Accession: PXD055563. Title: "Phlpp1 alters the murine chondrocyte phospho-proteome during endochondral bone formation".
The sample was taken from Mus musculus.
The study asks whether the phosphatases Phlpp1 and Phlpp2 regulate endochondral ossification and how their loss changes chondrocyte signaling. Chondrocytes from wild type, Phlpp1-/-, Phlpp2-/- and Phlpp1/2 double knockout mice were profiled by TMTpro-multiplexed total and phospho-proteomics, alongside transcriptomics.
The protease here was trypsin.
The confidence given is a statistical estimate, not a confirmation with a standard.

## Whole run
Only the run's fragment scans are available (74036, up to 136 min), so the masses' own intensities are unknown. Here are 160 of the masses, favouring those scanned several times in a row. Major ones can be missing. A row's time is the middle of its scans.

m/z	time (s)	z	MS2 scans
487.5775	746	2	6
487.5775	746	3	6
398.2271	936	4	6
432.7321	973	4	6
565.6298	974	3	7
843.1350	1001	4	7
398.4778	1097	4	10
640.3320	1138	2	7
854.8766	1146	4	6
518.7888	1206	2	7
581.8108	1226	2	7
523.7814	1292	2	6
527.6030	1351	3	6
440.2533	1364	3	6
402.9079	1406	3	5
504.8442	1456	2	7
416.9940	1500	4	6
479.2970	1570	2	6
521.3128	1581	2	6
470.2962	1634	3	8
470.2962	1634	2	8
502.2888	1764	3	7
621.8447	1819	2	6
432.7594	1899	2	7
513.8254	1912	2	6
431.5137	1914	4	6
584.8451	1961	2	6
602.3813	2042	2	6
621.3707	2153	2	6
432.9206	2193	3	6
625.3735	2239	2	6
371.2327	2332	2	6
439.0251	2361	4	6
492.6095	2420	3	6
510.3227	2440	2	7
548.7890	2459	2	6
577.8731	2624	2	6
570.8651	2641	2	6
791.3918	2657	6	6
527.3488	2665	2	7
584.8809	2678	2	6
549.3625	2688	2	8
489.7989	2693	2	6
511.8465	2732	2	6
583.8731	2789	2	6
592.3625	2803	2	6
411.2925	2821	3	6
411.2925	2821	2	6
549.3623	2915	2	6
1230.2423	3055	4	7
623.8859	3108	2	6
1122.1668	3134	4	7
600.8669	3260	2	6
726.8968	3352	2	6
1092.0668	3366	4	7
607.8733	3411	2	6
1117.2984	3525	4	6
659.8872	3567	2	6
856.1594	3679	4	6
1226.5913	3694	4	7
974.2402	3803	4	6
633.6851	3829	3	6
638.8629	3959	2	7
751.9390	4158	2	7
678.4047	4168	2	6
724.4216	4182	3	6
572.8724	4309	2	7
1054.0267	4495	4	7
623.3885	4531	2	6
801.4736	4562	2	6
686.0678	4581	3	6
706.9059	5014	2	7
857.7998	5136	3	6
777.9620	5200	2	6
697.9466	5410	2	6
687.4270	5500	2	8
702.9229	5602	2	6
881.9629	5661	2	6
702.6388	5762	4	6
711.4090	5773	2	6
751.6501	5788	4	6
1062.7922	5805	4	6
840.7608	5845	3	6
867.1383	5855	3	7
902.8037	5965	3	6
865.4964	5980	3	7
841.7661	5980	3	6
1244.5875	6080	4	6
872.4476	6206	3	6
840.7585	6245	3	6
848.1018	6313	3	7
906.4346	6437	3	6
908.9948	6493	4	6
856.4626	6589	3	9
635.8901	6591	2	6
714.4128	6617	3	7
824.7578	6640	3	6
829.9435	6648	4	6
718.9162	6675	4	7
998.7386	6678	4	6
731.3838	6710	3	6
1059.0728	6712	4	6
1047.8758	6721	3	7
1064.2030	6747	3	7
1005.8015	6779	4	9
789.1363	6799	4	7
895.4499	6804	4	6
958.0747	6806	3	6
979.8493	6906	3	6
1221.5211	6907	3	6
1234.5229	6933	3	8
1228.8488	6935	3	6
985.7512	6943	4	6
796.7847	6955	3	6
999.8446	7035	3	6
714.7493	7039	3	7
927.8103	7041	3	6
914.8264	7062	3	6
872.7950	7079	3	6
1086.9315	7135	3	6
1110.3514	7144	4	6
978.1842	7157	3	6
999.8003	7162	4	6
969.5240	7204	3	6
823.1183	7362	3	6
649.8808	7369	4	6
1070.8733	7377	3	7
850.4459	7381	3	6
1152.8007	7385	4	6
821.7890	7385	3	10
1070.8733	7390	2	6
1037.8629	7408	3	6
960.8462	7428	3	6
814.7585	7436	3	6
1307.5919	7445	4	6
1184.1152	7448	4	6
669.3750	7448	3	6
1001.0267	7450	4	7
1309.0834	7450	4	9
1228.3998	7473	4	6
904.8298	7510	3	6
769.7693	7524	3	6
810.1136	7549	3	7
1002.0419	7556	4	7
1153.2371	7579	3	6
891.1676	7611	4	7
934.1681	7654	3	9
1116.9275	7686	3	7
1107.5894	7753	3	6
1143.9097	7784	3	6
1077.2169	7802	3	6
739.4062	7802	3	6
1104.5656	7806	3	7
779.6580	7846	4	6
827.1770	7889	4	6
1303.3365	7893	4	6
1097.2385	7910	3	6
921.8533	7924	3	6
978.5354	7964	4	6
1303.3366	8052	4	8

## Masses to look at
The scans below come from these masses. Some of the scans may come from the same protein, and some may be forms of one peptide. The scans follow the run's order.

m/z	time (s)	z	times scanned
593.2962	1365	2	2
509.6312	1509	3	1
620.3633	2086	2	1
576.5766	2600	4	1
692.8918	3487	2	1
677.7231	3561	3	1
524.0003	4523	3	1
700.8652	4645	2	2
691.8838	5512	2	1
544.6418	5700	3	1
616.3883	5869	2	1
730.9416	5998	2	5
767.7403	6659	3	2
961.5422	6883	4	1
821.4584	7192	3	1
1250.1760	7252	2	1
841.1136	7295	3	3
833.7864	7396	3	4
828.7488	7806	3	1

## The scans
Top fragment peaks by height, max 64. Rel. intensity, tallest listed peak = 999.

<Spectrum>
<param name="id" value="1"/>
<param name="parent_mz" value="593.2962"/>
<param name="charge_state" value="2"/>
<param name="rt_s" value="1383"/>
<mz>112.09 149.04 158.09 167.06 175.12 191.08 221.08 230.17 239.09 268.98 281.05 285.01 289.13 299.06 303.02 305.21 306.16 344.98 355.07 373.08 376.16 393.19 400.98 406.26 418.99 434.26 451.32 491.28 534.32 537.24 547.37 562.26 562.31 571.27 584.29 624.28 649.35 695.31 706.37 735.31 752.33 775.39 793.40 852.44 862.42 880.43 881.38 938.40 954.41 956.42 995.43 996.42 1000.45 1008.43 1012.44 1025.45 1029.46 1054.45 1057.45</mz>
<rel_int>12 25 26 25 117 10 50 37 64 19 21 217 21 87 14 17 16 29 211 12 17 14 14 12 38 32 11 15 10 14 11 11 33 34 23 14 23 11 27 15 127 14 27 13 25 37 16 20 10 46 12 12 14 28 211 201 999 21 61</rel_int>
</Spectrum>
Ranking:
* [TMTpro]-EGASGSSMR | high, 99%
From: Tetratricopeptide repeat protein 39B (Ttc39b, Q8BYY4)
What each peak is: immonium R-17 at 112.09, y1-17 at 158.09, y1 at 175.12, y2-17 at 289.13, cleaved tag at 305.21, y2 at 306.16, y3-17 at 376.16, y3 at 393.19, a1 at 406.26, b1 at 434.26, b2 at 491.28, a3 at 534.32, y5 at 537.24, b3 at 562.31, p-18^2 at 584.29, y6 at 624.28, b4 at 649.35, y7 at 695.31, b5 at 706.37, y8-17 at 735.31, y8 at 752.33, b6-18 at 775.39, b6 at 793.40, a7 at 852.44, b7-18 at 862.42, b7 at 880.43

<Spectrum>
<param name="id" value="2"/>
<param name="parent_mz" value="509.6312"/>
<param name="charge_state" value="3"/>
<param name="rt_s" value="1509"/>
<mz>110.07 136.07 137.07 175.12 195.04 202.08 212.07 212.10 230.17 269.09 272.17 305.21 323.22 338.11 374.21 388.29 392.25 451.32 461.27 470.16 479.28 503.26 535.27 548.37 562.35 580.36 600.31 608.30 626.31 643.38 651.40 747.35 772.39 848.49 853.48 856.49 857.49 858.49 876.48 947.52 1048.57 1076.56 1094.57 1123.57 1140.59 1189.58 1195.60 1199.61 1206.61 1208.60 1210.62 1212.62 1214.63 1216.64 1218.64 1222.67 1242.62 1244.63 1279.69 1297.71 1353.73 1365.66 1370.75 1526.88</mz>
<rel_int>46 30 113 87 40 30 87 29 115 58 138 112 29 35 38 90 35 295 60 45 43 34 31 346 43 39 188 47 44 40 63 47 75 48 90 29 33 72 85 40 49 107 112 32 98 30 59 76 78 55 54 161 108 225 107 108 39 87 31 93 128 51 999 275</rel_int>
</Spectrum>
Ranking:
* [TMTpro]-RAQSEAEK[TMTpro] | fairly high, 90%
From: Moesin (Msn, P26041)
What each peak is: cleaved tag at 305.21, y1 at 451.32, y2-18 at 562.35, y2 at 580.36, b3-17 at 643.38, y3 at 651.40, a5 at 848.49, b5 at 876.48, b6 at 947.52, y7-18 at 1048.57, b7 at 1076.56, p at 1526.88

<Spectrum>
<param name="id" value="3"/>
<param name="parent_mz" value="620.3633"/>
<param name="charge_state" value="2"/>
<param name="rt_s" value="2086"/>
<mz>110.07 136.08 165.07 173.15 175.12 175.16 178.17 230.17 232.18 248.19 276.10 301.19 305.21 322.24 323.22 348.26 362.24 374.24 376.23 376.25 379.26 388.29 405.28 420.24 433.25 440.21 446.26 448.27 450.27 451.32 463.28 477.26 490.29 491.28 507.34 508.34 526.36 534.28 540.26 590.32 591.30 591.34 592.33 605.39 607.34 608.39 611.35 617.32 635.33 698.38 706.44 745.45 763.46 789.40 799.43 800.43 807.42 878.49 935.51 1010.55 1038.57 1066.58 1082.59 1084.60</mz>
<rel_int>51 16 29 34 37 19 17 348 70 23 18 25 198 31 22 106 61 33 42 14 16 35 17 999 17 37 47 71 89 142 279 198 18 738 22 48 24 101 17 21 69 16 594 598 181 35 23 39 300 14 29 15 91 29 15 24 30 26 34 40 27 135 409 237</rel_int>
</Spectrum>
Ranking:
* [TMTpro]-GDGTPGK[TMTpro] | high, 99%
From: Cysteine-rich motor neuron 1 protein (Crim1, Q9JLL0)
What each peak is: cleaved tag at 305.21, b1 at 362.24, y1 at 451.32, b2 at 477.26, y2 at 508.34, b3 at 534.28, y3 at 605.39, a4 at 607.34, p-18^2 at 611.35, b4-18 at 617.32, b4 at 635.33, y4 at 706.44, y5-18 at 745.45, y5 at 763.46, b6 at 789.40, y6 at 878.49

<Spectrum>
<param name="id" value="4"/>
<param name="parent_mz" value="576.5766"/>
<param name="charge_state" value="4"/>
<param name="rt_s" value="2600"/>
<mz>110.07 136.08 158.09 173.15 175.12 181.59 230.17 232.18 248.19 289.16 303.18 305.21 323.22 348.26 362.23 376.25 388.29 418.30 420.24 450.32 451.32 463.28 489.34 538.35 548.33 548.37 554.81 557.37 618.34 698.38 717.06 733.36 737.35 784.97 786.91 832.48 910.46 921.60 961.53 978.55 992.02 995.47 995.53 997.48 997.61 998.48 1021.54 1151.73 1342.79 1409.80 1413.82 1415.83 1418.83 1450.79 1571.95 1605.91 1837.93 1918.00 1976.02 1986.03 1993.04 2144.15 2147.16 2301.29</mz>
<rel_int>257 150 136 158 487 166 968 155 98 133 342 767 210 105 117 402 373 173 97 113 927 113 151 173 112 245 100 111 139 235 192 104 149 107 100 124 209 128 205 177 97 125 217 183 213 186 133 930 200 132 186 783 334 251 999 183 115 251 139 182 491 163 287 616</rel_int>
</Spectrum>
Ranking:
* [TMTpro]-RIEEEK[TMTpro]PDC[Carbamidomethyl]SK[TMTpro] | fairly high, 95%
From: Cysteine-rich motor neuron 1 protein (Crim1, Q9JLL0)
What each peak is: cleaved tag at 305.21, y1 at 451.32, y2 at 538.35, b2-17 at 557.37, y3 at 698.38, b4 at 832.48, y5 at 910.46, b5 at 961.53, b8 at 1605.91

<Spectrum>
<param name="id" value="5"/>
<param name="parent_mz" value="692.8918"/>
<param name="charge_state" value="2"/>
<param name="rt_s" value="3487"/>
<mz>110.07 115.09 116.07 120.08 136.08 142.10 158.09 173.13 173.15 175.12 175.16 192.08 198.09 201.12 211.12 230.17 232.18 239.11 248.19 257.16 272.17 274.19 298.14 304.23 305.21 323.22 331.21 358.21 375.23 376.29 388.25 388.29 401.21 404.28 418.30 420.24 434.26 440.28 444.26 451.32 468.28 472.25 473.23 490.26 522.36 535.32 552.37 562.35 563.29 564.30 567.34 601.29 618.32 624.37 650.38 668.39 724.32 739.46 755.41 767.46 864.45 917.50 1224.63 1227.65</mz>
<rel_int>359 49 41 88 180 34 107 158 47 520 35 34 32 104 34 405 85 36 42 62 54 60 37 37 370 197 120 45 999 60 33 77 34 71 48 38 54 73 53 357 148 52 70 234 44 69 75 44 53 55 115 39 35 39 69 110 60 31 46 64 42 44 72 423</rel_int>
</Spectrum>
Ranking:
* [TMTpro]-YVTVQN[Deamidated]TVR | high, 99%
From: Acyl-coenzyme A thioesterase 9, mitochondrial (Acot9, Q9R0X4) (or a close relative)
What each peak is: immonium Y at 136.08, y1-17 at 158.09, int(VT-28) at 173.13, y1 at 175.12, int(VT) at 201.12, y2-17 at 257.16, y2 at 274.19, cleaved tag at 305.21, y3-17 at 358.21, y3 at 375.23, a1 at 440.28, b1 at 468.28, y4-18 at 472.25, y4-17 at 473.23, y4 at 490.26, b2 at 567.34, y5-17 at 601.29, y5 at 618.32, b3-18 at 650.38, b3 at 668.39, a4 at 739.46, b4 at 767.46, y8 at 917.50

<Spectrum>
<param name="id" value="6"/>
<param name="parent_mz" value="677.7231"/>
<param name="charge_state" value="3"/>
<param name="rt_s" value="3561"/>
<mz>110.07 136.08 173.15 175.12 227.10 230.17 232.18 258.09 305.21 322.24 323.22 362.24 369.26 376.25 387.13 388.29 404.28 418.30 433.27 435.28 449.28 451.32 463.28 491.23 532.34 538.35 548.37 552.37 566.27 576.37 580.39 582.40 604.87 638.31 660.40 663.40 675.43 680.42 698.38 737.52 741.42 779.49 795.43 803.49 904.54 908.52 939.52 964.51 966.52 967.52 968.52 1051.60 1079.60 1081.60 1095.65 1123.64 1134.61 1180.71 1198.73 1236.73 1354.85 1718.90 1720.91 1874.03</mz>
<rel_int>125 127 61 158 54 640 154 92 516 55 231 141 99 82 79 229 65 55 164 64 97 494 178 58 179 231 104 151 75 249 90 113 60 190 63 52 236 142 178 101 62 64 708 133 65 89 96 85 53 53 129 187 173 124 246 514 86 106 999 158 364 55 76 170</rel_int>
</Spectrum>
Ranking:
* [TMTpro]-K[TMTpro]C[Carbamidomethyl]PELPC[Carbamidomethyl]SK[TMTpro] | high, 99%
From: Cysteine-rich motor neuron 1 protein (Crim1, Q9JLL0)
What each peak is: cleaved tag at 305.21, b1^2 at 369.26, int(C[Carbamidomethyl]PE) at 387.13, b2^2 at 449.28, y1 at 451.32, y2 at 538.35, y3 at 698.38, b1 at 737.52, y4 at 795.43, y5 at 908.52, a4 at 1095.65, b4 at 1123.64, y7 at 1134.61, b5 at 1236.73

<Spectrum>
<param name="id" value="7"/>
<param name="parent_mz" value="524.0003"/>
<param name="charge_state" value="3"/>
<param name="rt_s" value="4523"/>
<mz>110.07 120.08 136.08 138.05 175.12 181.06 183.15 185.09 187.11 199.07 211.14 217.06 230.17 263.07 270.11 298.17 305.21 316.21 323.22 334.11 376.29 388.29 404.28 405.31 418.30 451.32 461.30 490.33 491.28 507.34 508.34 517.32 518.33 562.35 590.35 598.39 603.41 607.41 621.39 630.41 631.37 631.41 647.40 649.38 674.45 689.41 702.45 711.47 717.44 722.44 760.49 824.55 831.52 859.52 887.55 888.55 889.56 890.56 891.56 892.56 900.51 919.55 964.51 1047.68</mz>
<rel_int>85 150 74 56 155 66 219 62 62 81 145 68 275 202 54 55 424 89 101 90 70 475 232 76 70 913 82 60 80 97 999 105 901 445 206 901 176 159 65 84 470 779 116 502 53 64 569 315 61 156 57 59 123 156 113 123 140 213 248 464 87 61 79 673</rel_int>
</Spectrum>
Ranking:
* K[TMTpro]ESPLLFK[TMTpro] | fairly high, 95%
From: Moesin (Msn, P26041)
What each peak is: immonium F at 120.08, int(SPL) at 298.17, cleaved tag at 305.21, a1 at 405.31, y1 at 451.32, y5^2 at 461.30, p-17^3 at 518.33, b2 at 562.35, y2 at 598.39, a3 at 621.39, b3-18 at 631.37, b3 at 649.38, y3 at 711.47, y4 at 824.55, a5 at 831.52, b5 at 859.52

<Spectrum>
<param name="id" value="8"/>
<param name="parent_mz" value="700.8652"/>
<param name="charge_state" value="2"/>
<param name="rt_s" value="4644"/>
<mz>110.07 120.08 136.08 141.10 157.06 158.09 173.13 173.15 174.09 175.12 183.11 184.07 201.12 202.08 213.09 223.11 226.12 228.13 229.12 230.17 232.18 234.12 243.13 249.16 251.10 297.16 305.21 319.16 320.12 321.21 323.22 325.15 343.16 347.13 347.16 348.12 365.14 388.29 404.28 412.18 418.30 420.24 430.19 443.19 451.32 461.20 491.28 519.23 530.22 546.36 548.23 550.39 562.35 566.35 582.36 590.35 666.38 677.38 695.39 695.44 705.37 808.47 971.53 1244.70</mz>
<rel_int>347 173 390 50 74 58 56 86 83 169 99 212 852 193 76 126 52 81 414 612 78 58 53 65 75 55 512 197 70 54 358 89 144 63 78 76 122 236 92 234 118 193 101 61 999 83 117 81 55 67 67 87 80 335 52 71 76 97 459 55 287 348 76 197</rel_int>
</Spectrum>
Ranking:
* DLNSYLEDK[TMTpro] | high, 99%
From: Eukaryotic translation elongation factor 1 epsilon-1 (Eef1e1, Q9D1M4)
What each peak is: immonium Y at 136.08, int(NS-28) at 174.09, int(NS-18) at 184.07, a2 at 201.12, int(NS) at 202.08, int(SY-28) at 223.11, int(LN) at 228.13, b2 at 229.12, int(LE) at 243.13, int(SY) at 251.10, cleaved tag at 305.21, b3-18 at 325.15, b3 at 343.16, int(NSY-18) at 347.13, int(NSY) at 365.14, b4-18 at 412.18, b4 at 430.19, y1 at 451.32, y2 at 566.35, y3-18 at 677.38, y3 at 695.39, y4 at 808.47, y5 at 971.53

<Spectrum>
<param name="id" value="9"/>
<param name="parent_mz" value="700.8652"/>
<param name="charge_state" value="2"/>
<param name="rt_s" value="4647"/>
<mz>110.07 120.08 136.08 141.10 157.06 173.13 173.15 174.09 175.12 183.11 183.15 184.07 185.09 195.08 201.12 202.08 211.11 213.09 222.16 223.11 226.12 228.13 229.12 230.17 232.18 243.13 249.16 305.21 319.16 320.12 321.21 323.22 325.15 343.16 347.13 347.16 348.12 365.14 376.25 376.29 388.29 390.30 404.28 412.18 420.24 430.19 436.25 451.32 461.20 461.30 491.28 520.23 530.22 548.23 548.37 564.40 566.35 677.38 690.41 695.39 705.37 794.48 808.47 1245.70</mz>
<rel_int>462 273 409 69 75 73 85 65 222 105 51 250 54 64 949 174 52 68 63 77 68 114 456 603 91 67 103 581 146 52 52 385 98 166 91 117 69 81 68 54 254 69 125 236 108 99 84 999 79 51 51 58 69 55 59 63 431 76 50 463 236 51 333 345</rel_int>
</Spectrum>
Same precursor as scan 8 and at about the same time. The peaks in common include scan 8's b2, b3, b4, y1, y2, y3 and y4.
Ranking:
* DLNSYLEDK[TMTpro] | high, 99%
From: Eukaryotic translation elongation factor 1 epsilon-1 (Eef1e1, Q9D1M4)
What each peak is: immonium Y at 136.08, int(NS-28) at 174.09, int(NS-18) at 184.07, a2 at 201.12, int(NS) at 202.08, b2-18 at 211.11, int(LN) at 228.13, b2 at 229.12, int(LE) at 243.13, cleaved tag at 305.21, b3-18 at 325.15, b3 at 343.16, int(NSY-18) at 347.13, int(NSY) at 365.14, b4-18 at 412.18, b4 at 430.19, y1 at 451.32, y2 at 566.35, y3-18 at 677.38, y3 at 695.39, y4 at 808.47

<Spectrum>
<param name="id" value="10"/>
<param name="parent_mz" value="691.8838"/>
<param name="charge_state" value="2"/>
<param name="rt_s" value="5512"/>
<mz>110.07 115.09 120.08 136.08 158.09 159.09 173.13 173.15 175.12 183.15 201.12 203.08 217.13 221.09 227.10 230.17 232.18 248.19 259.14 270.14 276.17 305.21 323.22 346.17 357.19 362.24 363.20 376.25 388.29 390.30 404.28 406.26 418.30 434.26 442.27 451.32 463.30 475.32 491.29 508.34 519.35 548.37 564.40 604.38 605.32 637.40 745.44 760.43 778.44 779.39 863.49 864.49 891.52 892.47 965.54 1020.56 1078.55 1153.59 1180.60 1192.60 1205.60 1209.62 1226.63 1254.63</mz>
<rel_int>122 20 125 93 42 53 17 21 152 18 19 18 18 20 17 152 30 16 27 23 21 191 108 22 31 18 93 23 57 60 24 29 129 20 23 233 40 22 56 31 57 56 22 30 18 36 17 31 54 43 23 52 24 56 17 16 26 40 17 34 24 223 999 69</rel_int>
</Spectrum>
Ranking:
* [TMTpro]-WLSSLESTR | high, 99%
From: Myotubularin-related protein 10 (Mtmr10, Q7TPM9)
What each peak is: y1-17 at 158.09, immonium W at 159.09, y1 at 175.12, y2-17 at 259.14, y2 at 276.17, cleaved tag at 305.21, y3-17 at 346.17, y3 at 363.20, a1 at 463.30, b1 at 491.29, b2 at 604.38, y5 at 605.32, b4-18 at 760.43, b4 at 778.44, y7 at 779.39, b5 at 891.52, y8 at 892.47, b6 at 1020.56

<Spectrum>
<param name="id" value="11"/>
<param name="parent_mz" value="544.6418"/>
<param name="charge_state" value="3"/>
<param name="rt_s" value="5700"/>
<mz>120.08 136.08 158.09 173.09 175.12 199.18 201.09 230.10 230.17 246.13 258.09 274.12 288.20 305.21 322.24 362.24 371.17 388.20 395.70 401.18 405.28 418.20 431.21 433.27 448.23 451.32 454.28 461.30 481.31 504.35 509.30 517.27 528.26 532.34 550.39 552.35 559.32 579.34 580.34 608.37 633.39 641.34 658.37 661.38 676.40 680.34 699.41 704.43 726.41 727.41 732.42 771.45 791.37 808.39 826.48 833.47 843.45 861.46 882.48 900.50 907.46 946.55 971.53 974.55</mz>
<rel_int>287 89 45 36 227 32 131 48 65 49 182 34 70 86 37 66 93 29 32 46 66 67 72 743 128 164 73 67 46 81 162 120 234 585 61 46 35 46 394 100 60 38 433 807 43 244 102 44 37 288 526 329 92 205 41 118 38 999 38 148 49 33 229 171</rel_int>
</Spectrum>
Ranking:
* [TMTpro]-QVEAELLPC[Carbamidomethyl]LR | high, 99%
From: Aflatoxin B1 aldehyde reductase member 2 (Akr7a2, Q8CG76)
What each peak is: y1-17 at 158.09, int(EA-28) at 173.09, y1 at 175.12, int(EA) at 201.09, int(PC[Carbamidomethyl]-28) at 230.10, int(C[Carbamidomethyl]L-28) at 246.13, int(PC[Carbamidomethyl]) at 258.09, int(C[Carbamidomethyl]L) at 274.12, y2 at 288.20, cleaved tag at 305.21, int(LPC[Carbamidomethyl]) at 371.17, a1 at 405.28, y3-17 at 431.21, b1 at 433.27, y3 at 448.23, a2 at 504.35, y4-17 at 528.26, b2 at 532.34, a3 at 633.39, y5-17 at 641.34, y5 at 658.37, b3 at 661.38, a4 at 704.43, b4 at 732.42, y6 at 771.45, a5 at 833.47, b5-18 at 843.45, b5 at 861.46, y7-18 at 882.48, y7 at 900.50, a6 at 946.55, y8 at 971.53, b6 at 974.55
Probable second peptide in the scan: [TMTpro]-GFAFVQYVNER, 3+, precursor 545.29. Ions: y3 at 418.20, b2 at 509.30, y4 at 517.27, b3 at 580.34, y5 at 680.34, b4 at 727.41, y6 at 808.39, b5 at 826.48, y7 at 907.46

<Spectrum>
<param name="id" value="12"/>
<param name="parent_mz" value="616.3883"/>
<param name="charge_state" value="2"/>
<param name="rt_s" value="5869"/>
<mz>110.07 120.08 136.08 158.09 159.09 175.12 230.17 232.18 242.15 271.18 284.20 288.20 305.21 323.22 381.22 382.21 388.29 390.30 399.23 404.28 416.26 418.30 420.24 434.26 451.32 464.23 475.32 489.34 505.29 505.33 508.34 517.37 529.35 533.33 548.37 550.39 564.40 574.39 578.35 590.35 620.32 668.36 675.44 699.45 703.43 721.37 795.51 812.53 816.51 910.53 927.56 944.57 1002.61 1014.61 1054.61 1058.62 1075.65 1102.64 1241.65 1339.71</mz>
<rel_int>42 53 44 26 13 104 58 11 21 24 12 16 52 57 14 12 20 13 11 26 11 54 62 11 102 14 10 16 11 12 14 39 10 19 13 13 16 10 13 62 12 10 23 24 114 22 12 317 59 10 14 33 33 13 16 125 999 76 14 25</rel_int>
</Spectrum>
Ranking:
* [TMTpro]-DLGLLQLR | high, 99%
From: Tetratricopeptide repeat protein 39B (Ttc39b, Q8BYY4)
What each peak is: y1-17 at 158.09, y1 at 175.12, y2-17 at 271.18, int(LGL) at 284.20, y2 at 288.20, cleaved tag at 305.21, y3-17 at 399.23, y3 at 416.26, b1 at 420.24, a2 at 505.33, y4 at 529.35, b2 at 533.33, b3 at 590.35, a4 at 675.44, y6 at 699.45, b4 at 703.43, y7-17 at 795.51, y7 at 812.53, b5 at 816.51, b6 at 944.57

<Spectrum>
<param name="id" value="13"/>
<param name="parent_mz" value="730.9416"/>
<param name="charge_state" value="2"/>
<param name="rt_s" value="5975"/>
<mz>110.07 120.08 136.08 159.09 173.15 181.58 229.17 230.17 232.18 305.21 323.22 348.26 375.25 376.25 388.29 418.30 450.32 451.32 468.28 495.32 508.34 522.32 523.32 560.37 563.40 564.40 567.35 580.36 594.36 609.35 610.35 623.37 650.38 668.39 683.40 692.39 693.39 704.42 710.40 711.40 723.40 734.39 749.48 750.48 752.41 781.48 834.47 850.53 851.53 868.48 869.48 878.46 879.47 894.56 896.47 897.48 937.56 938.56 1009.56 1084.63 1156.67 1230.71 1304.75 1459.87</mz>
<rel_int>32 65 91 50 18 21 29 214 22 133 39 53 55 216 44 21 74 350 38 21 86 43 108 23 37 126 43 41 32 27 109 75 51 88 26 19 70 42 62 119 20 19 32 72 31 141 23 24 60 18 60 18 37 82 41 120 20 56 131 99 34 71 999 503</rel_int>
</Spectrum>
Ranking:
* [TMTpro]-AFSTWLK[TMTpro] | high, 99%
From: Moesin (Msn, P26041)
What each peak is: immonium F at 120.08, immonium W at 159.09, cleaved tag at 305.21, a1 at 348.26, b1 at 376.25, y1 at 451.32, a2 at 495.32, b2 at 523.32, y2 at 564.40, b3 at 610.35, a4 at 683.40, b4-18 at 693.39, b4 at 711.40, y3 at 750.48, y4 at 851.53, a5 at 869.48, b5-18 at 879.47, b5 at 897.48, y5 at 938.56

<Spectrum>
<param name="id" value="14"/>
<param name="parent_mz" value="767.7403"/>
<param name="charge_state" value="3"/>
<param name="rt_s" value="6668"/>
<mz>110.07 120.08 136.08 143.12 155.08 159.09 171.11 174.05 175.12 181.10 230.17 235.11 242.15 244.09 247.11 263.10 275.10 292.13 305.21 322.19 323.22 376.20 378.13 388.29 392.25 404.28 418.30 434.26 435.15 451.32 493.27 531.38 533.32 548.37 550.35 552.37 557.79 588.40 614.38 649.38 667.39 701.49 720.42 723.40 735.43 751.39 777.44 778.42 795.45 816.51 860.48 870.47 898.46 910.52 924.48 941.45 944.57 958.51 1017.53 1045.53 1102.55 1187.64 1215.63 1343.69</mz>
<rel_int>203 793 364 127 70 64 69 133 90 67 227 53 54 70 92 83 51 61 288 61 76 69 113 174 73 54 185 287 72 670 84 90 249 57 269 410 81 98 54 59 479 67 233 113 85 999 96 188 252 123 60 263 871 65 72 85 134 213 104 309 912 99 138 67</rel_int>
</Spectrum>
Ranking:
* [TMTpro]-EVW[Dioxidation]FFGLQYQDTK[TMTpro] | fairly high, 90%
From: Moesin (Msn, P26041)
What each peak is: immonium F at 120.08, immonium Y at 136.08, int(GL-28) at 143.12, immonium W at 159.09, int(GL) at 171.11, int(LQ) at 242.15, int(QD) at 244.09, int(QY) at 292.13, cleaved tag at 305.21, b1 at 434.26, y1 at 451.32, b2 at 533.32, y2 at 552.37, y3-18 at 649.38, y3 at 667.39, a3 at 723.40, b3 at 751.39, y4-18 at 777.44, y4-17 at 778.42, y4 at 795.45, a4 at 870.47, b4 at 898.46, y5 at 958.51, a5 at 1017.53, b5 at 1045.53, b6 at 1102.55, a7 at 1187.64, b7 at 1215.63, b8 at 1343.69

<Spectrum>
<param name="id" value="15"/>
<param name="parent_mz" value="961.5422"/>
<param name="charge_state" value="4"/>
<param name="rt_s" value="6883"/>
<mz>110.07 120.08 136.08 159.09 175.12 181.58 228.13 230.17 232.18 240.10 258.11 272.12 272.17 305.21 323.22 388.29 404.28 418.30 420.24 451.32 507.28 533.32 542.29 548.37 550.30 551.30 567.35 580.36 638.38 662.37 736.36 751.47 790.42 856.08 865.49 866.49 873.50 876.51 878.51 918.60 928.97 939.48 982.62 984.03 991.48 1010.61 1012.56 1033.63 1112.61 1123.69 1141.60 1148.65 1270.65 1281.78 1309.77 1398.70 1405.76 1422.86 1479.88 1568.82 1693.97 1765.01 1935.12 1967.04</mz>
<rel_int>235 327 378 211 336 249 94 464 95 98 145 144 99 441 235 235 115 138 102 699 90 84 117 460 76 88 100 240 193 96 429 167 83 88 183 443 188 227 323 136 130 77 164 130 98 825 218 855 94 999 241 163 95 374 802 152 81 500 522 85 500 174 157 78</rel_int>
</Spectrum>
Ranking:
* [TMTpro]-K[TMTpro]GSELWLGVDALGLNIYEQN[Deamidated]DRLTPK[TMTpro] | high, 99%
From: Moesin (Msn, P26041)
What each peak is: immonium Y at 136.08, immonium W at 159.09, int(LN) at 228.13, int(EQ-18) at 240.10, int(EQ) at 258.11, int(GVD) at 272.12, cleaved tag at 305.21, y1 at 451.32, y2 at 548.37, y5 at 918.60, a4 at 982.62, b4 at 1010.61, y6 at 1033.63, b5 at 1123.69, y7 at 1148.65, a6 at 1281.78, b6 at 1309.77, y9 at 1405.76, b7 at 1422.86, b8 at 1479.88, y10 at 1568.82, b10 at 1693.97, b11 at 1765.01, b13 at 1935.12

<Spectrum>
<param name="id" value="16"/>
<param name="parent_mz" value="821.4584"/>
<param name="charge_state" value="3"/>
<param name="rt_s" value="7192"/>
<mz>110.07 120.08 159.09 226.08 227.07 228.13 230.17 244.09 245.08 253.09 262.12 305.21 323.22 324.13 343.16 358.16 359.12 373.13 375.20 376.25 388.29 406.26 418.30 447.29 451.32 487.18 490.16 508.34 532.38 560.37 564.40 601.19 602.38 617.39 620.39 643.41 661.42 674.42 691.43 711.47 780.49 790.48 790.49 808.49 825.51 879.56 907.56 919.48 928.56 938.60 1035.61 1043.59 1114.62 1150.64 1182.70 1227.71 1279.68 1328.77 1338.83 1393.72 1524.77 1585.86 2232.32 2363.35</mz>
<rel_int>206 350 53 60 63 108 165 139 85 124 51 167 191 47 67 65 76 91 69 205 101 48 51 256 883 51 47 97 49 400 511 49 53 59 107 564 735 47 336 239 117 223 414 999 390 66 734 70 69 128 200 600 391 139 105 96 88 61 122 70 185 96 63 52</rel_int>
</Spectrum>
Ranking:
* [TMTpro]-AALTFVQDENMINFIK[TMTpro] | high, 99%
From: Tetratricopeptide repeat protein 39B (Ttc39b, Q8BYY4)
What each peak is: immonium F at 120.08, int(DE-18) at 227.07, int(VQ) at 228.13, int(QD) at 244.09, int(DE) at 245.08, int(NF) at 262.12, cleaved tag at 305.21, int(VQD) at 343.16, int(DEN) at 359.12, int(QDE) at 373.13, int(FVQ) at 375.20, b1 at 376.25, b2 at 447.29, y1 at 451.32, int(QDEN) at 487.18, int(DENM) at 490.16, a3 at 532.38, b3 at 560.37, y2 at 564.40, b4-18 at 643.41, b4 at 661.42, y3 at 711.47, a5 at 780.49, b5-18 at 790.48, b5 at 808.49, y4 at 825.51, a6 at 879.56, b6 at 907.56, y5 at 938.60, b7 at 1035.61, b8 at 1150.64, b9 at 1279.68, b10 at 1393.72, b11 at 1524.77

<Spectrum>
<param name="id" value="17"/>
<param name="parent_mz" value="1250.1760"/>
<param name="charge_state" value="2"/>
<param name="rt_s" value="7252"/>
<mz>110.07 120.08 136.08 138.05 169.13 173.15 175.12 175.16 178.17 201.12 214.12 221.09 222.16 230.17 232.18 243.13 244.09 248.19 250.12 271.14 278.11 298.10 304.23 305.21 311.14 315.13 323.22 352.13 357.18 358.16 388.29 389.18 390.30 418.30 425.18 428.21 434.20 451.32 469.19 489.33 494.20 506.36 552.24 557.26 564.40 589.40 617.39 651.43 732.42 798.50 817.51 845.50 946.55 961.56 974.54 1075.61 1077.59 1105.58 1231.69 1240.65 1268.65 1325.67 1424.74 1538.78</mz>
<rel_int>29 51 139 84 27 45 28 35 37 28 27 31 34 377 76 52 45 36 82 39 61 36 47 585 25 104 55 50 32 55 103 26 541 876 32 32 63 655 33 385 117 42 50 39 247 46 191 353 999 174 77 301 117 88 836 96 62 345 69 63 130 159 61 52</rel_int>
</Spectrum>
Ranking:
* [TMTpro]-IAQDLEMYGVNYFSIK[TMTpro] | high, 99%
From: Moesin (Msn, P26041)
What each peak is: immonium F at 120.08, immonium Y at 136.08, int(SI) at 201.12, int(VN) at 214.12, int(YG) at 221.09, int(LE) at 243.13, int(QD) at 244.09, int(NY-28) at 250.12, int(GVN) at 271.14, int(NY) at 278.11, cleaved tag at 305.21, int(YF) at 311.14, int(AQD) at 315.13, int(MYG) at 352.13, int(QDL) at 357.18, int(DLE) at 358.16, a1 at 390.30, b1 at 418.30, int(NYF) at 425.18, int(AQDL) at 428.21, int(YGVN) at 434.20, y1 at 451.32, b2 at 489.33, y2 at 564.40, a3 at 589.40, b3 at 617.39, y3 at 651.43, b4 at 732.42, y4 at 798.50, a5 at 817.51, b5 at 845.50, a6 at 946.55, y5 at 961.56, b6 at 974.54, y6 at 1075.61, a7 at 1077.59, b7 at 1105.58, y8 at 1231.69, a8 at 1240.65, b8 at 1268.65, b9 at 1325.67, b10 at 1424.74, b11 at 1538.78

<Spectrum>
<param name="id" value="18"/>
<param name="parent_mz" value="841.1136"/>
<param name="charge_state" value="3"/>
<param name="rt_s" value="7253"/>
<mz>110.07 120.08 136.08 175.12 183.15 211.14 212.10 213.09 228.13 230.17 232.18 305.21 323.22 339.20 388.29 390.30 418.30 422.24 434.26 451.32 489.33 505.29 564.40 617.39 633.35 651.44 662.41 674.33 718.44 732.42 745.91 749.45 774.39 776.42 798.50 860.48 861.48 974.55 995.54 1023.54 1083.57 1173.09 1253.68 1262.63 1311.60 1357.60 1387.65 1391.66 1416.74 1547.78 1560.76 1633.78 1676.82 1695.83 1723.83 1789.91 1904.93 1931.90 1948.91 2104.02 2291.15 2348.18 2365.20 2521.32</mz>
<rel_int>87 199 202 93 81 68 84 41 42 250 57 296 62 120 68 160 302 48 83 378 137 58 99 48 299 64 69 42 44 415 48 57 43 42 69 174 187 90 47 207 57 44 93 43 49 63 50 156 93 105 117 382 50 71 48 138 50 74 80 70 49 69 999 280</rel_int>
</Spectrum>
Ranking: no peptide assigned

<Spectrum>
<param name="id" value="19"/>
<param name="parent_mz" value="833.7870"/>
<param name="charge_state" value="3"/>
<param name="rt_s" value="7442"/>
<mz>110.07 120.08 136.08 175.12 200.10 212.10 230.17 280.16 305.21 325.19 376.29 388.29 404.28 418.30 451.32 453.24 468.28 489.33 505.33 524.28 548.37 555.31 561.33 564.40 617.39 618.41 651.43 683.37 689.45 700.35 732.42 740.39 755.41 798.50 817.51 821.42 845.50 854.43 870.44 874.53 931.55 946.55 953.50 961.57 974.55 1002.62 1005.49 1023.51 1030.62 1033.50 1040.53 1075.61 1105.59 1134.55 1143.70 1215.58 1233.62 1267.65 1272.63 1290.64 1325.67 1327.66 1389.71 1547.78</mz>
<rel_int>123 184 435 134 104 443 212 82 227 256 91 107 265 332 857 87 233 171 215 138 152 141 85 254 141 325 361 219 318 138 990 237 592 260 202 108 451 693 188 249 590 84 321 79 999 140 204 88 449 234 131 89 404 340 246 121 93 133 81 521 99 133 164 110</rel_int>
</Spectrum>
Same neutral mass as scan 17, at another charge, but 3 min later. Shared peaks include that scan's b7, b9, y1, y2, y3, y4, y5 and y6.
Ranking:
* [TMTpro]-IAQDLEMYGVNYFSIK[TMTpro] | high, 99%
From: Moesin (Msn, P26041)
What each peak is: immonium F at 120.08, immonium Y at 136.08, cleaved tag at 305.21, b1 at 418.30, y1 at 451.32, b2 at 489.33, y2 at 564.40, b3 at 617.39, y3 at 651.43, b4 at 732.42, y4 at 798.50, a5 at 817.51, b5 at 845.50, a6 at 946.55, y5 at 961.57, b6 at 974.55, y6 at 1075.61, b7 at 1105.59, b9 at 1325.67

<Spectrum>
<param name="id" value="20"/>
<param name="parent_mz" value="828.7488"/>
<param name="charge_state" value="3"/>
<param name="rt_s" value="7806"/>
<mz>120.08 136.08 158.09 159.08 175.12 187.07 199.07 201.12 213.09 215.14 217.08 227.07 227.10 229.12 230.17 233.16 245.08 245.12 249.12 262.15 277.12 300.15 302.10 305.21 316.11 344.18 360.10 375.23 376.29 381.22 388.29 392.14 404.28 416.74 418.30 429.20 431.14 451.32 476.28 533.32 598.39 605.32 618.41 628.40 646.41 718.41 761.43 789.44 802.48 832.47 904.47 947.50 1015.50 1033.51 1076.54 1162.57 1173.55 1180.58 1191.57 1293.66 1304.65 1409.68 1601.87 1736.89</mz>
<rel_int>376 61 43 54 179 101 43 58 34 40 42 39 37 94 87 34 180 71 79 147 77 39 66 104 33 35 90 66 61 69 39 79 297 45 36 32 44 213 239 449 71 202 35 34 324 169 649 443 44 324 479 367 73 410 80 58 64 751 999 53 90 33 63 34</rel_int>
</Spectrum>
Ranking:
* [TMTpro]-VELDADEDIFEDALETISR | high, 99%
From: Tetratricopeptide repeat protein 39B (Ttc39b, Q8BYY4)
What each peak is: immonium F at 120.08, y1-17 at 158.09, int(DA-28) at 159.08, y1 at 175.12, int(DA) at 187.07, int(IS) at 201.12, int(TI) at 215.14, int(DE-28) at 217.08, int(DE-18) at 227.07, int(LD) at 229.12, int(DE) at 245.08, y2-17 at 245.12, int(FE-28) at 249.12, y2 at 262.15, int(FE) at 277.12, int(LDA) at 300.15, int(DAD) at 302.10, cleaved tag at 305.21, int(ADE) at 316.11, int(LET) at 344.18, int(DED) at 360.10, y3 at 375.23, a1 at 376.29, int(FED) at 392.14, b1 at 404.28, int(ELDA) at 429.20, int(DADE) at 431.14, y4 at 476.28, b2 at 533.32, y5 at 605.32, a3 at 618.41, b3-18 at 628.40, b3 at 646.41, y6 at 718.41, b4 at 761.43, y7 at 789.44, b5 at 832.47, y8 at 904.47, b6 at 947.50, y9-18 at 1015.50, y9 at 1033.51, b7 at 1076.54, y10-18 at 1162.57, b8-18 at 1173.55, y10 at 1180.58, b8 at 1191.57, y11 at 1293.66, b9 at 1304.65

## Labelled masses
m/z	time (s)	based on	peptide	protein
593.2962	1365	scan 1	[TMTpro]-EGASGSSMR	Ttc39b
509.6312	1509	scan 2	[TMTpro]-RAQSEAEK[TMTpro]	Msn
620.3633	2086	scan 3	[TMTpro]-GDGTPGK[TMTpro]	Crim1
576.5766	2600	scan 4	[TMTpro]-RIEEEK[TMTpro]PDC[Carbamidomethyl]SK[TMTpro]	Crim1
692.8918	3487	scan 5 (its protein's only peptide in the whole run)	[TMTpro]-YVTVQN[Deamidated]TVR	Acot9 (or a close relative) (rests on one peptide)
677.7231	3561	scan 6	[TMTpro]-K[TMTpro]C[Carbamidomethyl]PELPC[Carbamidomethyl]SK[TMTpro]	Crim1
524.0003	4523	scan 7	K[TMTpro]ESPLLFK[TMTpro]	Msn
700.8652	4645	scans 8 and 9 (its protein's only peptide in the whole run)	DLNSYLEDK[TMTpro]	Eef1e1 (rests on one peptide)
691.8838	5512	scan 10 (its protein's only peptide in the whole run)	[TMTpro]-WLSSLESTR	Mtmr10 (rests on one peptide)
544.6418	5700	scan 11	[TMTpro]-QVEAELLPC[Carbamidomethyl]LR	Akr7a2
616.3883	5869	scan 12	[TMTpro]-DLGLLQLR	Ttc39b
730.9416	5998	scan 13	[TMTpro]-AFSTWLK[TMTpro]	Msn
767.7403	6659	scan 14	[TMTpro]-EVW[Dioxidation]FFGLQYQDTK[TMTpro]	Msn
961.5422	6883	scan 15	[TMTpro]-K[TMTpro]GSELWLGVDALGLNIYEQN[Deamidated]DRLTPK[TMTpro]	Msn
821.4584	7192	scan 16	[TMTpro]-AALTFVQDENMINFIK[TMTpro]	Ttc39b
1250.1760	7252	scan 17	[TMTpro]-IAQDLEMYGVNYFSIK[TMTpro]	Msn
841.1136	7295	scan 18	not assigned	-
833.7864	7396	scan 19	[TMTpro]-IAQDLEMYGVNYFSIK[TMTpro]	Msn
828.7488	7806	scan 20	[TMTpro]-VELDADEDIFEDALETISR	Ttc39b

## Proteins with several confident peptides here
- Scans 1, 12, 16 and 20: 4 peptides of Tetratricopeptide repeat protein 39B (Ttc39b, Q8BYY4). These scans cover residues 8-26, 182-197 and 268-284 of its 617 residues.
- Scans 2, 7, 13, 14, 15, 17 and 19: 6 peptides of Moesin (Msn, P26041). These scans cover residues 41-60, 72-79, 194-209, 212-237 and 381-388 of its 577 residues.
- Scans 3, 4 and 6: 3 peptides of Cysteine-rich motor neuron 1 protein (Crim1, Q9JLL0). These scans cover residues 166-176, 315-321 and 566-574 of its 1037 residues.